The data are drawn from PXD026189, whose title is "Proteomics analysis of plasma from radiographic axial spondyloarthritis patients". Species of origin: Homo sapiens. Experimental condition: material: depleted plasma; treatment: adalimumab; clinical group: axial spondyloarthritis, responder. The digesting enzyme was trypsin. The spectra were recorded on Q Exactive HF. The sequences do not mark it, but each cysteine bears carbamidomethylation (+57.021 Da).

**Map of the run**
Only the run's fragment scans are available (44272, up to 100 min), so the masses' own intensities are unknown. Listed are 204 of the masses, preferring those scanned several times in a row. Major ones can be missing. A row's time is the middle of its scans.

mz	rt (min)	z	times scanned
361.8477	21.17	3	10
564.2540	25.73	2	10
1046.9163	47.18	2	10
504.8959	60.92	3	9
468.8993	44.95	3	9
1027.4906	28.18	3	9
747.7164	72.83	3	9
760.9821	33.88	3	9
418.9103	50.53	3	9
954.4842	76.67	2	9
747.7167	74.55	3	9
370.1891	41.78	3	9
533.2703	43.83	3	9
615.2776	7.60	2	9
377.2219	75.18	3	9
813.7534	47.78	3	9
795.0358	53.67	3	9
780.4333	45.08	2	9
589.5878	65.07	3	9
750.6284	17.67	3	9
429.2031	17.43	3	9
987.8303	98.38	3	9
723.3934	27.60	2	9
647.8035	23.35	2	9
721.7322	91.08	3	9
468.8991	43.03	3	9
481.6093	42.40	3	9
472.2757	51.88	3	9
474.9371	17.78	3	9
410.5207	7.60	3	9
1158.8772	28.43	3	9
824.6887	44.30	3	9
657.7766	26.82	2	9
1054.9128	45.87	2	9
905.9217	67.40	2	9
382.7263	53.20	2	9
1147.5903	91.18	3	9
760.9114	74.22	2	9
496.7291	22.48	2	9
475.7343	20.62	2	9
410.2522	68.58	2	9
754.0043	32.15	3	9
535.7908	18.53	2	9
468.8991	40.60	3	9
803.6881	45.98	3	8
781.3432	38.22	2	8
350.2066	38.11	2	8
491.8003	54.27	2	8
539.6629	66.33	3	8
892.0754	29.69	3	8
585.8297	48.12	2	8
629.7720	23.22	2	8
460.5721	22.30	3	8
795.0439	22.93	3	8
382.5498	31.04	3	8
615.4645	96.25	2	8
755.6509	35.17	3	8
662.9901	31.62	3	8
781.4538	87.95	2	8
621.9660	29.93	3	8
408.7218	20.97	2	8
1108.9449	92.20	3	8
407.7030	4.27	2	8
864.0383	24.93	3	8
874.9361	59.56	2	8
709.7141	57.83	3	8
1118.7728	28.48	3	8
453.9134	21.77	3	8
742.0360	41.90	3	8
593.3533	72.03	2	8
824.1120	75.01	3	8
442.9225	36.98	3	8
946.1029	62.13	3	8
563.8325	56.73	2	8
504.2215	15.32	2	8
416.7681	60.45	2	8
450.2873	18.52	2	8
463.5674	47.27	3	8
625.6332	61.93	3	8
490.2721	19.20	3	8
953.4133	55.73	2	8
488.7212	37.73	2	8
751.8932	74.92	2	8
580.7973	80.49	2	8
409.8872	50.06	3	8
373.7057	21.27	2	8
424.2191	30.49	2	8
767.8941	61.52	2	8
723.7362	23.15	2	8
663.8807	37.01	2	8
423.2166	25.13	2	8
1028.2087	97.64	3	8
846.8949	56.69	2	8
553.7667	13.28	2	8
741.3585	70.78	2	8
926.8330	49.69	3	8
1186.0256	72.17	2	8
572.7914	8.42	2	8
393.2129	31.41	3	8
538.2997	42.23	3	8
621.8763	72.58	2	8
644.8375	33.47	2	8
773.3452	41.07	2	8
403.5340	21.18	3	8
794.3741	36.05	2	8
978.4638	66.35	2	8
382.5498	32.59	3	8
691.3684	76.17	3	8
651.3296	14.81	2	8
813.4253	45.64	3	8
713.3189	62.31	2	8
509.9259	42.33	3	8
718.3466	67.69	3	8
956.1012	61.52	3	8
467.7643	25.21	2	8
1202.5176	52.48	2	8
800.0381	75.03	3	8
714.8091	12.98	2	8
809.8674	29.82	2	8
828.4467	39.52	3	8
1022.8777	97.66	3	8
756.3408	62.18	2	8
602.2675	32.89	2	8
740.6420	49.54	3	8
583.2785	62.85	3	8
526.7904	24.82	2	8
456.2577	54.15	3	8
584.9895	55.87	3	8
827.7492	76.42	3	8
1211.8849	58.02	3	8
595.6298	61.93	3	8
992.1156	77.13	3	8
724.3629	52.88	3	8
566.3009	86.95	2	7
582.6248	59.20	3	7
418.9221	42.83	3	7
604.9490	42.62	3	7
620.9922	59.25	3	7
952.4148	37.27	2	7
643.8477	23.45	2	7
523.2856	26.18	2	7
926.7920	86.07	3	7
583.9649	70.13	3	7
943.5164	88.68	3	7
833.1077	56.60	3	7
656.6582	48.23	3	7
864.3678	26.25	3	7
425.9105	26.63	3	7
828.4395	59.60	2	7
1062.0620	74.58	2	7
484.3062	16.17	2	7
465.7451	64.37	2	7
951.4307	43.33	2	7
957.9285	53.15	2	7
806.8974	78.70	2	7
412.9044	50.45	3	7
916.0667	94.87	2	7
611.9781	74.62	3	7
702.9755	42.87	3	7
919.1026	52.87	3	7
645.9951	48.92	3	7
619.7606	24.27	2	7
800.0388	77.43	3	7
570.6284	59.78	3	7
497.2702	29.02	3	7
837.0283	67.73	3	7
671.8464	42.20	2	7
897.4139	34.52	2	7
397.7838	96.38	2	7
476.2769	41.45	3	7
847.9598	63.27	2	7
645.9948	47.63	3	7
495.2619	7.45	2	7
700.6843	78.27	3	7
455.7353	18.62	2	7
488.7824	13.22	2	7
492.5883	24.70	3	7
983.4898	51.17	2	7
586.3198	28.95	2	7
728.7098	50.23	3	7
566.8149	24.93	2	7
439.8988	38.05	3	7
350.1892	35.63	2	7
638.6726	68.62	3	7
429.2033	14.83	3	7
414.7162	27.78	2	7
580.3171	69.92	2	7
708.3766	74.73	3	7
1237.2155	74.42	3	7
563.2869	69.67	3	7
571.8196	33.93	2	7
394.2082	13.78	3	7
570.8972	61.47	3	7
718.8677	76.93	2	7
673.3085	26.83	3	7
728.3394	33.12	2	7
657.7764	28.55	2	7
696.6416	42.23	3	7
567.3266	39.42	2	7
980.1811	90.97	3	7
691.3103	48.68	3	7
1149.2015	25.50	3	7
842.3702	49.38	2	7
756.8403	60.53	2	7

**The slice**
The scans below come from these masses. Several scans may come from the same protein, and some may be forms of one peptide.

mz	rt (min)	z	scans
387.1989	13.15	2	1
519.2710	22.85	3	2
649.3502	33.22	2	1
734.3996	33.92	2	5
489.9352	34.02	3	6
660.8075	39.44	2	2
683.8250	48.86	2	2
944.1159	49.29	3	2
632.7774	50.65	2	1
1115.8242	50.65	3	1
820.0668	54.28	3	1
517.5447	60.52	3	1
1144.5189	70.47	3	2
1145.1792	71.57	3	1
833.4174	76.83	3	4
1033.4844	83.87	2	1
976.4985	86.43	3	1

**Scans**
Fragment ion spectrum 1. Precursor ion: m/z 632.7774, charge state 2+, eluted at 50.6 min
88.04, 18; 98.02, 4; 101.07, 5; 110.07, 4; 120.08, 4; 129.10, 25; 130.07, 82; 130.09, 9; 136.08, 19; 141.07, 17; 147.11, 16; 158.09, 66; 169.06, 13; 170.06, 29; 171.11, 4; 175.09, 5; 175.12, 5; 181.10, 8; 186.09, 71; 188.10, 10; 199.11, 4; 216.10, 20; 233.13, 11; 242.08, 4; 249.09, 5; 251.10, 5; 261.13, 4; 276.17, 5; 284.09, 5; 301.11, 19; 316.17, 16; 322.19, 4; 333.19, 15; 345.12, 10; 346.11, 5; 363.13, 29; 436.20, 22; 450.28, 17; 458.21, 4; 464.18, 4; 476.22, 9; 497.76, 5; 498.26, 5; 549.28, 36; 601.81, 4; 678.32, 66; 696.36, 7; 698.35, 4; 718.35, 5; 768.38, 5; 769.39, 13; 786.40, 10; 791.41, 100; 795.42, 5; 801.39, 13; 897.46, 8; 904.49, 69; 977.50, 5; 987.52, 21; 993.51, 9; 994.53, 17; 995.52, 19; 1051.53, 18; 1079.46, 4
Peptide: unidentified

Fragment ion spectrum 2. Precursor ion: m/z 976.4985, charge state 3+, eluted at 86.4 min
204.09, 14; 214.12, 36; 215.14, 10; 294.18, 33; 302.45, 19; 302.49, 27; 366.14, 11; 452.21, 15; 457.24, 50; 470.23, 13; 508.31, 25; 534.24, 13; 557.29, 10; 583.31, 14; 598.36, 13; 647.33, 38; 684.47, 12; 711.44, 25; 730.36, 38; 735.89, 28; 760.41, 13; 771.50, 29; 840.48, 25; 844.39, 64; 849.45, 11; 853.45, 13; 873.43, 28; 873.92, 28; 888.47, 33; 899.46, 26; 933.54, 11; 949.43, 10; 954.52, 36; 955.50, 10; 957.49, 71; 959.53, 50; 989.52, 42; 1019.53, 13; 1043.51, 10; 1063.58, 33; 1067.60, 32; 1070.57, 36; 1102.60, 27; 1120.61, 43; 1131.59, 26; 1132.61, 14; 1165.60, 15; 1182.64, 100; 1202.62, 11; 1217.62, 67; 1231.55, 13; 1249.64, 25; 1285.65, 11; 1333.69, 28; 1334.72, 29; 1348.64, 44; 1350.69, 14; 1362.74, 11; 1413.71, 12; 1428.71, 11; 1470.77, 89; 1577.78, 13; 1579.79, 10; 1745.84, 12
Peptide: GLIKDALENIDPATQMM(ox)ILNCIYFK - 0.85; alternatively GLIKDALENIDPATQM(ox)MILNCIYFK - 0.10
Source protein: Heparin cofactor 2 (SERPIND1, P05546)
Interpreted peaks, taking the likeliest candidate: 294.18 y2; 457.24 y3; 583.31 b11-NH3 2+; 598.36 b6; 711.44 b7; 730.36 y5; 840.48 b8; 844.39 y6; 873.43 y14 2+; 954.52 b9; 957.49 y7; 1067.60 b10; 1070.57 y8; 1165.60 b11-NH3; 1182.64 b11; 1217.62 y9; 1333.69 b13-NH3; 1348.64 y10; 1577.78 y12; 1745.84 y14

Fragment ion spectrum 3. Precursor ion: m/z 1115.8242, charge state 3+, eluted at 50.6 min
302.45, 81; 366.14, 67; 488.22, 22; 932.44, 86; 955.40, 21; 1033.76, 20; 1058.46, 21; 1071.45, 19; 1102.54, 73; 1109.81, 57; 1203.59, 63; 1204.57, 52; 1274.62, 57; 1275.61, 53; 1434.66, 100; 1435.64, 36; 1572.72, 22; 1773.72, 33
Peptide: no confident match

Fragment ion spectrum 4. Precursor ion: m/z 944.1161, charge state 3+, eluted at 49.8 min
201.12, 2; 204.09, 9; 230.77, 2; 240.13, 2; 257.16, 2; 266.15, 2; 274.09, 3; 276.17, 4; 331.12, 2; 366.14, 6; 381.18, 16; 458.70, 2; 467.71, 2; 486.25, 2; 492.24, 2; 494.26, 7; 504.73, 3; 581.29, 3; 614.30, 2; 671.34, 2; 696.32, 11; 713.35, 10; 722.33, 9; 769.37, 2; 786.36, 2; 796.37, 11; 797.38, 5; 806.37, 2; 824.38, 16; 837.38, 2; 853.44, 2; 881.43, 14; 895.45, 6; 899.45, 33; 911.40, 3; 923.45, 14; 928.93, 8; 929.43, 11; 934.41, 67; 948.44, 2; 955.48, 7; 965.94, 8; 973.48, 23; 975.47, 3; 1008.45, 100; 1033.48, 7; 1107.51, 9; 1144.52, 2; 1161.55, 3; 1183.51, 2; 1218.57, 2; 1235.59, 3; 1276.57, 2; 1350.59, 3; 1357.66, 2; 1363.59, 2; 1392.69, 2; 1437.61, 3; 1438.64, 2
Peptide: none found

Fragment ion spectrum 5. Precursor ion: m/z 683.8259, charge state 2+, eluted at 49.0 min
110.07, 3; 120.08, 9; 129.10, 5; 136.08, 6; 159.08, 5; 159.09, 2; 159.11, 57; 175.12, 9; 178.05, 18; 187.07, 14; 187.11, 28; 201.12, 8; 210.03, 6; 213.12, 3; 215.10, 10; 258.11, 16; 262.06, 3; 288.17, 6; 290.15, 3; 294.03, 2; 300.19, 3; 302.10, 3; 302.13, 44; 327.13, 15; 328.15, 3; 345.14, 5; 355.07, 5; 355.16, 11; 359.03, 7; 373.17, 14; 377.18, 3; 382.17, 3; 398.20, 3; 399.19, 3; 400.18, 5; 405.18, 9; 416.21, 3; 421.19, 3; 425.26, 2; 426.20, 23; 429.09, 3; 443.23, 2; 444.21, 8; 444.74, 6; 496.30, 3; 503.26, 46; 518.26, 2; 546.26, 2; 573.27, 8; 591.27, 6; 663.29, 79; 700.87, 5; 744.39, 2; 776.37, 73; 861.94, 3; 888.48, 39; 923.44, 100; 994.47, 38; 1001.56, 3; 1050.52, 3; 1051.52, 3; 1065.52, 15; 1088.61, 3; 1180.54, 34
Peptide: SVDAAFICPGSSR - 0.99
Source protein: Hemopexin (HPX, P02790)
Interpreted peaks: 120.08 Imm-F; 159.08 int. DA-CO; 159.11 a2; 175.12 y1; 187.07 int. DA; 187.11 b2; 215.10 int. VD; 258.11 int. DAA; 290.15 int. AAF; 302.13 b3; 355.16 b4-H2O; 373.17 b4; 405.18 int. DAAF; 416.21 a5; 421.19 int. FIC; 426.20 b5-H2O; 444.21 b5; 503.26 y5; 573.27 b6-H2O; 591.27 b6; 663.29 y6; 776.37 y7; 923.44 y8; 994.47 y9; 1065.52 y10; 1180.54 y11

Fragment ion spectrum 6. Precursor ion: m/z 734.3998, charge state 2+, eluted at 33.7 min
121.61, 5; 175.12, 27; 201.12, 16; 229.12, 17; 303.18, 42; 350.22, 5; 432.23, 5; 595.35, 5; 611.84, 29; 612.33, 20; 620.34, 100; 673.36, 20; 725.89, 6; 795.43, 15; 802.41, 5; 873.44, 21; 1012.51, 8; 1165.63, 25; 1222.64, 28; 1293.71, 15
Peptide: VEPLRAELQEGAR - 0.99
Source protein: Apolipoprotein A-I (APOA1, P02647)
Interpreted peaks: 175.12 y1; 201.12 a2; 229.12 b2; 303.18 y3; 432.23 y4; 595.35 b5; 611.84 y11-NH3 2+; 620.34 y11 2+; 673.36 y6; 725.89 prec-NH3 2+; 795.43 b7; 802.41 y7; 873.44 y8; 1012.51 y9-NH3; 1165.63 b10; 1222.64 b11

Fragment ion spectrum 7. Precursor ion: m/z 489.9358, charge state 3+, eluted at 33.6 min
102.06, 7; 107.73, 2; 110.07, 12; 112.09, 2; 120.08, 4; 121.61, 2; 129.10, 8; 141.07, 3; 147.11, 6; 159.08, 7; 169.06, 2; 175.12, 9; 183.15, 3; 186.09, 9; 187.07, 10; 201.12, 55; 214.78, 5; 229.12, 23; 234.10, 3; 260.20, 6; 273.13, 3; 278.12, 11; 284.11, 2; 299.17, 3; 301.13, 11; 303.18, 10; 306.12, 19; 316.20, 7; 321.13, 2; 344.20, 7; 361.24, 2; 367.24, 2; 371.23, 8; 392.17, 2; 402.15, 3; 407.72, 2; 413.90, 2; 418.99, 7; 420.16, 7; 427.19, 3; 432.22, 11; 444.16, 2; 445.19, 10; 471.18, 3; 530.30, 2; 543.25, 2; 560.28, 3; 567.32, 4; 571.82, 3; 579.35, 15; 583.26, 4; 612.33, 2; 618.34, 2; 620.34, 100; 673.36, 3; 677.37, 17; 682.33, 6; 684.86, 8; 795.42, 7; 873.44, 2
Same neutral mass as scan 6, at another charge and at about the same time. Shared peaks include scan 6's b2, y1, y3, y4, y6, y8 and y11 2+.
Peptide: VEPLRAELQEGAR - 0.99
Source protein: Apolipoprotein A-I (APOA1, P02647)
Interpreted peaks: 102.06 Imm-E; 112.09 Imm-R-NH3; 159.08 int. EG-CO; 169.06 int. EG-H2O; 175.12 y1; 187.07 int. EG; 201.12 a2; 229.12 b2; 303.18 y3; 413.90 y11 3+; 432.22 y4; 543.25 y5-NH3; 560.28 y5; 567.32 int. PLRAE; 571.82 y10 2+; 620.34 y11 2+; 673.36 y6; 684.86 y12 2+; 873.44 y8

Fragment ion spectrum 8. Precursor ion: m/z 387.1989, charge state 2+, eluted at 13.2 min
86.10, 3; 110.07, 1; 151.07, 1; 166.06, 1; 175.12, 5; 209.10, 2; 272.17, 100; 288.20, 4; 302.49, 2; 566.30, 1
Peptide: no reliable match

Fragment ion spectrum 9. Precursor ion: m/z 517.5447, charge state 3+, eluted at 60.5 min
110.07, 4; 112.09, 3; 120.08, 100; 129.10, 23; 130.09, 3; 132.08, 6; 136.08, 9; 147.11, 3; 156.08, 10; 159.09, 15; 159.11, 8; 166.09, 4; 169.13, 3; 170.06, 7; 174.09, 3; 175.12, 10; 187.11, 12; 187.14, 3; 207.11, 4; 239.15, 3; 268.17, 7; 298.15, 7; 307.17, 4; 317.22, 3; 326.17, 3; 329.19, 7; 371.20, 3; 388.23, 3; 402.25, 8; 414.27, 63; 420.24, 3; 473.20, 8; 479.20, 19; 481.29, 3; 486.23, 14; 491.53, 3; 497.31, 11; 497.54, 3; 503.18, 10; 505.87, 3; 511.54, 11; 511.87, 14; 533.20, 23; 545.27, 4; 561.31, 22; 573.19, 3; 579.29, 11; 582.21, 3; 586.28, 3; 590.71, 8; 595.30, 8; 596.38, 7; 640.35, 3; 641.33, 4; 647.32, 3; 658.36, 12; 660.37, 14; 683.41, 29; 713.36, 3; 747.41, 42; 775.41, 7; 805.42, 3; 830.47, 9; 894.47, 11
Peptide: unidentified

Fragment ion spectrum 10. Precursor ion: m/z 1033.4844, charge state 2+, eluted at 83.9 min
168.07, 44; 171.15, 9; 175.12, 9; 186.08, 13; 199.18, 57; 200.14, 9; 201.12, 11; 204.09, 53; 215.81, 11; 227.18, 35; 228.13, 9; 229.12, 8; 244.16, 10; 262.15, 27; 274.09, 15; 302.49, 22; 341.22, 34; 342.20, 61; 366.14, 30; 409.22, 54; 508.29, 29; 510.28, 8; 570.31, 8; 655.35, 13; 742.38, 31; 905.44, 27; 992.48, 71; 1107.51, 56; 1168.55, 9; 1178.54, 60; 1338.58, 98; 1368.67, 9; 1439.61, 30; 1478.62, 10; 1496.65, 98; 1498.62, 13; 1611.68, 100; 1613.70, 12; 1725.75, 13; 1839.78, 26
Peptide: LLN(deam)LDGTCADSYSFVFSR - 0.95
Source protein: Retinol-binding protein 4 (RBP4, P02753)
Interpreted peaks: 175.12 y1; 199.18 a2; 201.12 int. LN(deam)-CO; 227.18 b2; 229.12 int. LN(deam); 262.15 y2; 342.20 b3; 409.22 y3; 508.29 y4; 570.31 b5; 655.35 y5; 742.38 y6; 905.44 y7; 992.48 y8; 1107.51 y9; 1178.54 y10; 1338.58 y11; 1439.61 y12; 1478.62 y13-H2O; 1496.65 y13; 1611.68 y14; 1839.78 y16

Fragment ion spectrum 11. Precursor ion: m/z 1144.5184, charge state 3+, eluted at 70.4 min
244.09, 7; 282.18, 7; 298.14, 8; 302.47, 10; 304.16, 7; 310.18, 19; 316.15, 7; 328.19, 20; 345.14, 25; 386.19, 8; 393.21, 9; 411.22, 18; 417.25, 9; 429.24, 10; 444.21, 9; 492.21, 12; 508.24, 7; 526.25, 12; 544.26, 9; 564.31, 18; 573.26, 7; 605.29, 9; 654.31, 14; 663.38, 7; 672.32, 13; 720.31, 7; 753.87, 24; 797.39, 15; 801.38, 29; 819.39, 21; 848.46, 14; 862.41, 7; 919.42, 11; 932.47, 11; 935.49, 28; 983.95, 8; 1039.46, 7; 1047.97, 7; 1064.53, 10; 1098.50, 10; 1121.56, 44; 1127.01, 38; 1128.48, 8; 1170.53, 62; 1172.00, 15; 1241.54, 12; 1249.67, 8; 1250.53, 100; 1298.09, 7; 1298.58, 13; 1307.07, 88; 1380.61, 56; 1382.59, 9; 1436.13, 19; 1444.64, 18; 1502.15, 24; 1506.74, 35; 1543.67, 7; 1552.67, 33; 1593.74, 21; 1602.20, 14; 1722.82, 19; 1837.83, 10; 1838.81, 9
Peptide: EVVTDQFLCSGTQEDESPCKGESGGAVFLER - 0.99
Source protein: Complement C2 (C2, P06681)
Interpreted peaks: 244.09 int. DQ; 298.14 int. VTD-H2O; 304.16 y2; 310.18 b3-H2O; 316.15 int. VTD; 328.19 b3; 345.14 int. TDQ; 386.19 int. PCK; 411.22 b4-H2O; 417.25 y3; 429.24 b4; 444.21 int. VTDQ; 492.21 int. TDQF; 526.25 b5-H2O; 544.26 b5; 564.31 y4; 654.31 b6-H2O; 663.38 y5; 672.32 b6; 753.87 y14 2+; 797.39 y15 2+; 801.38 b7-H2O; 819.39 b7; 848.46 y8; 919.42 y17 2+; 932.47 b8; 935.49 y9; 983.95 y18 2+; 1039.46 y19-NH3 2+; 1047.97 y19 2+; 1064.53 y10; 1098.50 y20 2+; 1121.56 y11; 1127.01 y21 2+; 1170.53 y22 2+; 1241.54 y23-H2O 2+; 1249.67 y12; 1250.53 y23 2+; 1298.09 y24-H2O 2+; 1298.58 y24-NH3 2+; 1307.07 y24 2+; 1380.61 y25 2+; 1436.13 y26-NH3 2+; 1444.64 y26 2+; 1502.15 y27 2+; 1506.74 y14; 1543.67 y28-H2O 2+; 1552.67 y28 2+; 1593.74 y15; 1602.20 y29 2+; 1722.82 y16; 1837.83 y17; 1838.81 b16

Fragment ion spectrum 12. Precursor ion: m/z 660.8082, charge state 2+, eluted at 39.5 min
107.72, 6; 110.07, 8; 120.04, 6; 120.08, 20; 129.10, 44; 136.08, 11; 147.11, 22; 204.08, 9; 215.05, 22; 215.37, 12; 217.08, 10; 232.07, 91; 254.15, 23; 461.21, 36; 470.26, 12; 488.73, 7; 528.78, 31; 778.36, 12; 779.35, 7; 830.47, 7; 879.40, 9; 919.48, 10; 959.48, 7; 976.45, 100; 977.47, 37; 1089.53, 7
Peptide: ACIPTGPYPCGK - 0.99
Source protein: Coagulation factor X (F10, P00742)
Interpreted peaks: 129.10 y1-H2O; 136.08 Imm-Y; 147.11 y1; 204.08 a2; 232.07 b2; 461.21 y4; 488.73 y9 2+; 778.36 y7; 879.40 y8; 976.45 y9; 1089.53 y10

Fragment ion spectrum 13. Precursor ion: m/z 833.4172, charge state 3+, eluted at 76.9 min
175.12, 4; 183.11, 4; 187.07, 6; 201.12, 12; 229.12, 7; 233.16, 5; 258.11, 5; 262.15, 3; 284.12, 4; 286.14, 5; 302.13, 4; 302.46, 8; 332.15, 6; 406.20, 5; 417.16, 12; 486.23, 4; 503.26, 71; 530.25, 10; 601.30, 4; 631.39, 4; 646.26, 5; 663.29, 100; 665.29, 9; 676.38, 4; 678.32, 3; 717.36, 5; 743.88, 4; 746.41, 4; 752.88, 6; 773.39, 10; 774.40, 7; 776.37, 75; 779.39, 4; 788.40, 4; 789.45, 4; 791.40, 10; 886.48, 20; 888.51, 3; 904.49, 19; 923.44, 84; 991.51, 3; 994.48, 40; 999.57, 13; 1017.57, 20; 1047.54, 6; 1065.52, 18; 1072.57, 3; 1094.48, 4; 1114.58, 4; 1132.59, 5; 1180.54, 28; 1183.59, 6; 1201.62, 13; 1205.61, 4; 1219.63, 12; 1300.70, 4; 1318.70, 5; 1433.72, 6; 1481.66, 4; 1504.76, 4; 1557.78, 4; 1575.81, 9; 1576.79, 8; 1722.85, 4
Compared with scan 5, the neutral mass is about 1131.59 Da heavier. Shared peaks include that scan's y1, y5, y6, y7, y8, y9, y10 and y11. Shifted by that mass: scan 5's b2 to 1318.70 (b13 here), b3 to 1433.72 (b14 here), b4 to 1504.76 (b15 here), b5 to 1575.81 (b16 here).
Peptide: EVGTPHGIILDSVDAAFICPGSSR - 0.99
Source protein: Hemopexin (HPX, P02790)
Interpreted peaks: 175.12 y1; 187.07 int. DA; 201.12 a2; 229.12 b2; 258.11 int. DAA; 262.15 y2; 284.12 int. DSV-H2O; 286.14 b3; 302.13 int. DSV; 332.15 y6 2+; 406.20 y4; 417.16 int. DSVD; 486.23 y5-NH3; 503.26 y5; 631.39 int. PHGIIL; 646.26 y6-NH3; 663.29 y6; 678.32 b7; 717.36 b14 2+; 743.88 b15-H2O 2+; 752.88 b15 2+; 773.39 b8-H2O; 776.37 y7; 779.39 b16-H2O 2+; 788.40 b16 2+; 791.40 b8; 886.48 b9-H2O; 904.49 b9; 923.44 y8; 994.48 y9; 999.57 b10-H2O; 1017.57 b10; 1065.52 y10; 1114.58 b11-H2O; 1132.59 b11; 1180.54 y11; 1201.62 b12-H2O; 1219.63 b12; 1300.70 b13-H2O; 1318.70 b13; 1433.72 b14; 1481.66 y14; 1504.76 b15; 1557.78 b16-H2O; 1575.81 b16

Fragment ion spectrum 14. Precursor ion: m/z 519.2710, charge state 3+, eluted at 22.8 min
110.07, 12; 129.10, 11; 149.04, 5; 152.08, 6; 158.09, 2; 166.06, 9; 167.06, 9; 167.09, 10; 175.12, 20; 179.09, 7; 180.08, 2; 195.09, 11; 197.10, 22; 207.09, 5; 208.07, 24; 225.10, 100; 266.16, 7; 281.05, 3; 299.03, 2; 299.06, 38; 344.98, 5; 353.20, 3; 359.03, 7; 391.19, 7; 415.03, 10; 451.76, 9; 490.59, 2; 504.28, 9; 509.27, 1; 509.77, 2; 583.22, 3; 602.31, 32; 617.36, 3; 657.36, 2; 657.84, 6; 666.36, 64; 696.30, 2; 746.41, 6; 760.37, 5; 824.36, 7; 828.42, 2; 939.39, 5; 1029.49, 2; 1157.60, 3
Peptide: SHKWDRELISER - 0.99
Source protein: Hemopexin (HPX, P02790)
Interpreted peaks: 110.07 Imm-H; 158.09 y1-NH3; 175.12 y1; 197.10 a2; 207.09 b2-H2O; 225.10 b2; 266.16 int. HK; 353.20 b3; 391.19 y3; 451.76 y7 2+; 504.28 y4; 509.27 y8 2+; 509.77 y8 2+ 13C; 602.31 y9 2+; 617.36 y5; 657.36 y10-H2O 2+; 657.84 y10-NH3 2+; 666.36 y10 2+; 746.41 y6

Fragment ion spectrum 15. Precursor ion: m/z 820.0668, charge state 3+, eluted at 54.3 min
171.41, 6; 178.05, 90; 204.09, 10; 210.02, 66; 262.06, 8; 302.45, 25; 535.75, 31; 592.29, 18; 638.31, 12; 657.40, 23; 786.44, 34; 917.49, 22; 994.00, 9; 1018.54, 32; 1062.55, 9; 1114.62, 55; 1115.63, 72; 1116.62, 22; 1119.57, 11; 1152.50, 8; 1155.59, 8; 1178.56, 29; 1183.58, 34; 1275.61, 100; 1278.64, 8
Peptide: M(ox)STHARPICLPCTMEANLALR - 0.90
Source protein: Complement C2 (C2, P06681)
Interpreted peaks: 535.75 b9 2+; 592.29 b10 2+; 638.31 y11 2+; 657.40 y6; 786.44 y7; 917.49 y8; 1018.54 y9; 1119.57 b10-CH4SO; 1178.56 y10; 1183.58 b10; 1275.61 y11

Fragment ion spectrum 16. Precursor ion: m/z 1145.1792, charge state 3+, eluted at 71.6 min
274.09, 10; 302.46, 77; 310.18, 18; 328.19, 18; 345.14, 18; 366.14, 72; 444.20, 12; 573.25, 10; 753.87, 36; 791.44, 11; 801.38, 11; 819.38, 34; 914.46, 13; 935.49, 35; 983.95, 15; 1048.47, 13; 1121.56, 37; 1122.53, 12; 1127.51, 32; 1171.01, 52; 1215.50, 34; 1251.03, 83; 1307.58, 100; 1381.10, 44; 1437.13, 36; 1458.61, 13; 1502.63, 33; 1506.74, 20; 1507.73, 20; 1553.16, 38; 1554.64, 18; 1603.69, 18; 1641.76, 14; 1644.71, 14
Peptide: EVVTDQFLCSGTQ(deam)EDESPCKGESGGAVFLER with an M+1 precursor - 0.90
Source protein: Complement C2 (C2, P06681)
Interpreted peaks: 310.18 b3-H2O; 328.19 b3; 345.14 int. TDQ; 444.20 int. VTDQ; 753.87 y14 2+; 791.44 y7; 801.38 b7-H2O; 819.38 b7; 914.46 b8-H2O; 935.49 y9; 983.95 y18 2+; 1048.47 y19 2+; 1121.56 y11; 1127.51 y21 2+; 1171.01 y22 2+; 1251.03 y23 2+; 1307.58 y24 2+; 1381.10 y25 2+; 1502.63 y27 2+; 1506.74 y14; 1553.16 y28 2+

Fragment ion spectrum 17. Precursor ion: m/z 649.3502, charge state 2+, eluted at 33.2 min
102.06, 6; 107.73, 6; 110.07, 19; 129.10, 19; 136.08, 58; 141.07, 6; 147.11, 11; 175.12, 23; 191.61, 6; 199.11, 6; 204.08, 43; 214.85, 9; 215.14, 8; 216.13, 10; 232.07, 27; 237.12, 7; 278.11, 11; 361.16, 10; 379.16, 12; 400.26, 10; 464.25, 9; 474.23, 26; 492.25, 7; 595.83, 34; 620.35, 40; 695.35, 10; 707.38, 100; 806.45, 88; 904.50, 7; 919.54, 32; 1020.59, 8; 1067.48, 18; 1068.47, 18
Peptide: GGYTLVSGYPKR - 0.99
Source protein: Hemopexin (HPX, P02790)
Interpreted peaks: 136.08 Imm-Y; 175.12 y1; 215.14 int. TL; 278.11 b3; 379.16 b4; 400.26 y3; 464.25 a5; 474.23 b5-H2O; 492.25 b5; 620.35 y5; 707.38 y6; 806.45 y7; 919.54 y8; 1020.59 y9

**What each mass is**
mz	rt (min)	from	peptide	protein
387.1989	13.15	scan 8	unlabelled	-
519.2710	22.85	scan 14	SHKWDRELISER	HPX
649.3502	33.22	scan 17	GGYTLVSGYPKR	HPX
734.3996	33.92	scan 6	VEPLRAELQEGAR	APOA1
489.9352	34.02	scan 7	VEPLRAELQEGAR	APOA1
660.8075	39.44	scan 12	ACIPTGPYPCGK	F10
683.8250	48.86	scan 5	SVDAAFICPGSSR	HPX
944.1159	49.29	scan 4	unlabelled	-
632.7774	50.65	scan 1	unlabelled	-
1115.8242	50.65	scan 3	unlabelled	-
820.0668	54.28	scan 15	M(ox)STHARPICLPCTMEANLALR	C2
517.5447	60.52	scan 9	unlabelled	-
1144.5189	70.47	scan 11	EVVTDQFLCSGTQEDESPCKGESGGAVFLER	C2
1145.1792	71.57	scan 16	EVVTDQFLCSGTQ(deam)EDESPCKGESGGAVFLER with an M+1 precursor	C2
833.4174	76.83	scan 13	EVGTPHGIILDSVDAAFICPGSSR	HPX
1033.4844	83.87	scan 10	LLN(deam)LDGTCADSYSFVFSR	RBP4
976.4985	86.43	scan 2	GLIKDALENIDPATQMM(ox)ILNCIYFK (site uncertain)	SERPIND1

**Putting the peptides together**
- Scans 5, 13, 14 and 17: 4 peptides of Hemopexin (HPX, P02790). These scans cover residues 78-89, 333-344 and 348-371 of its 462 residues.
- Scans 11, 15 and 16: 2 peptides of Complement C2 (C2, P06681). These scans cover residues 573-593 and 657-687 of its 752 residues.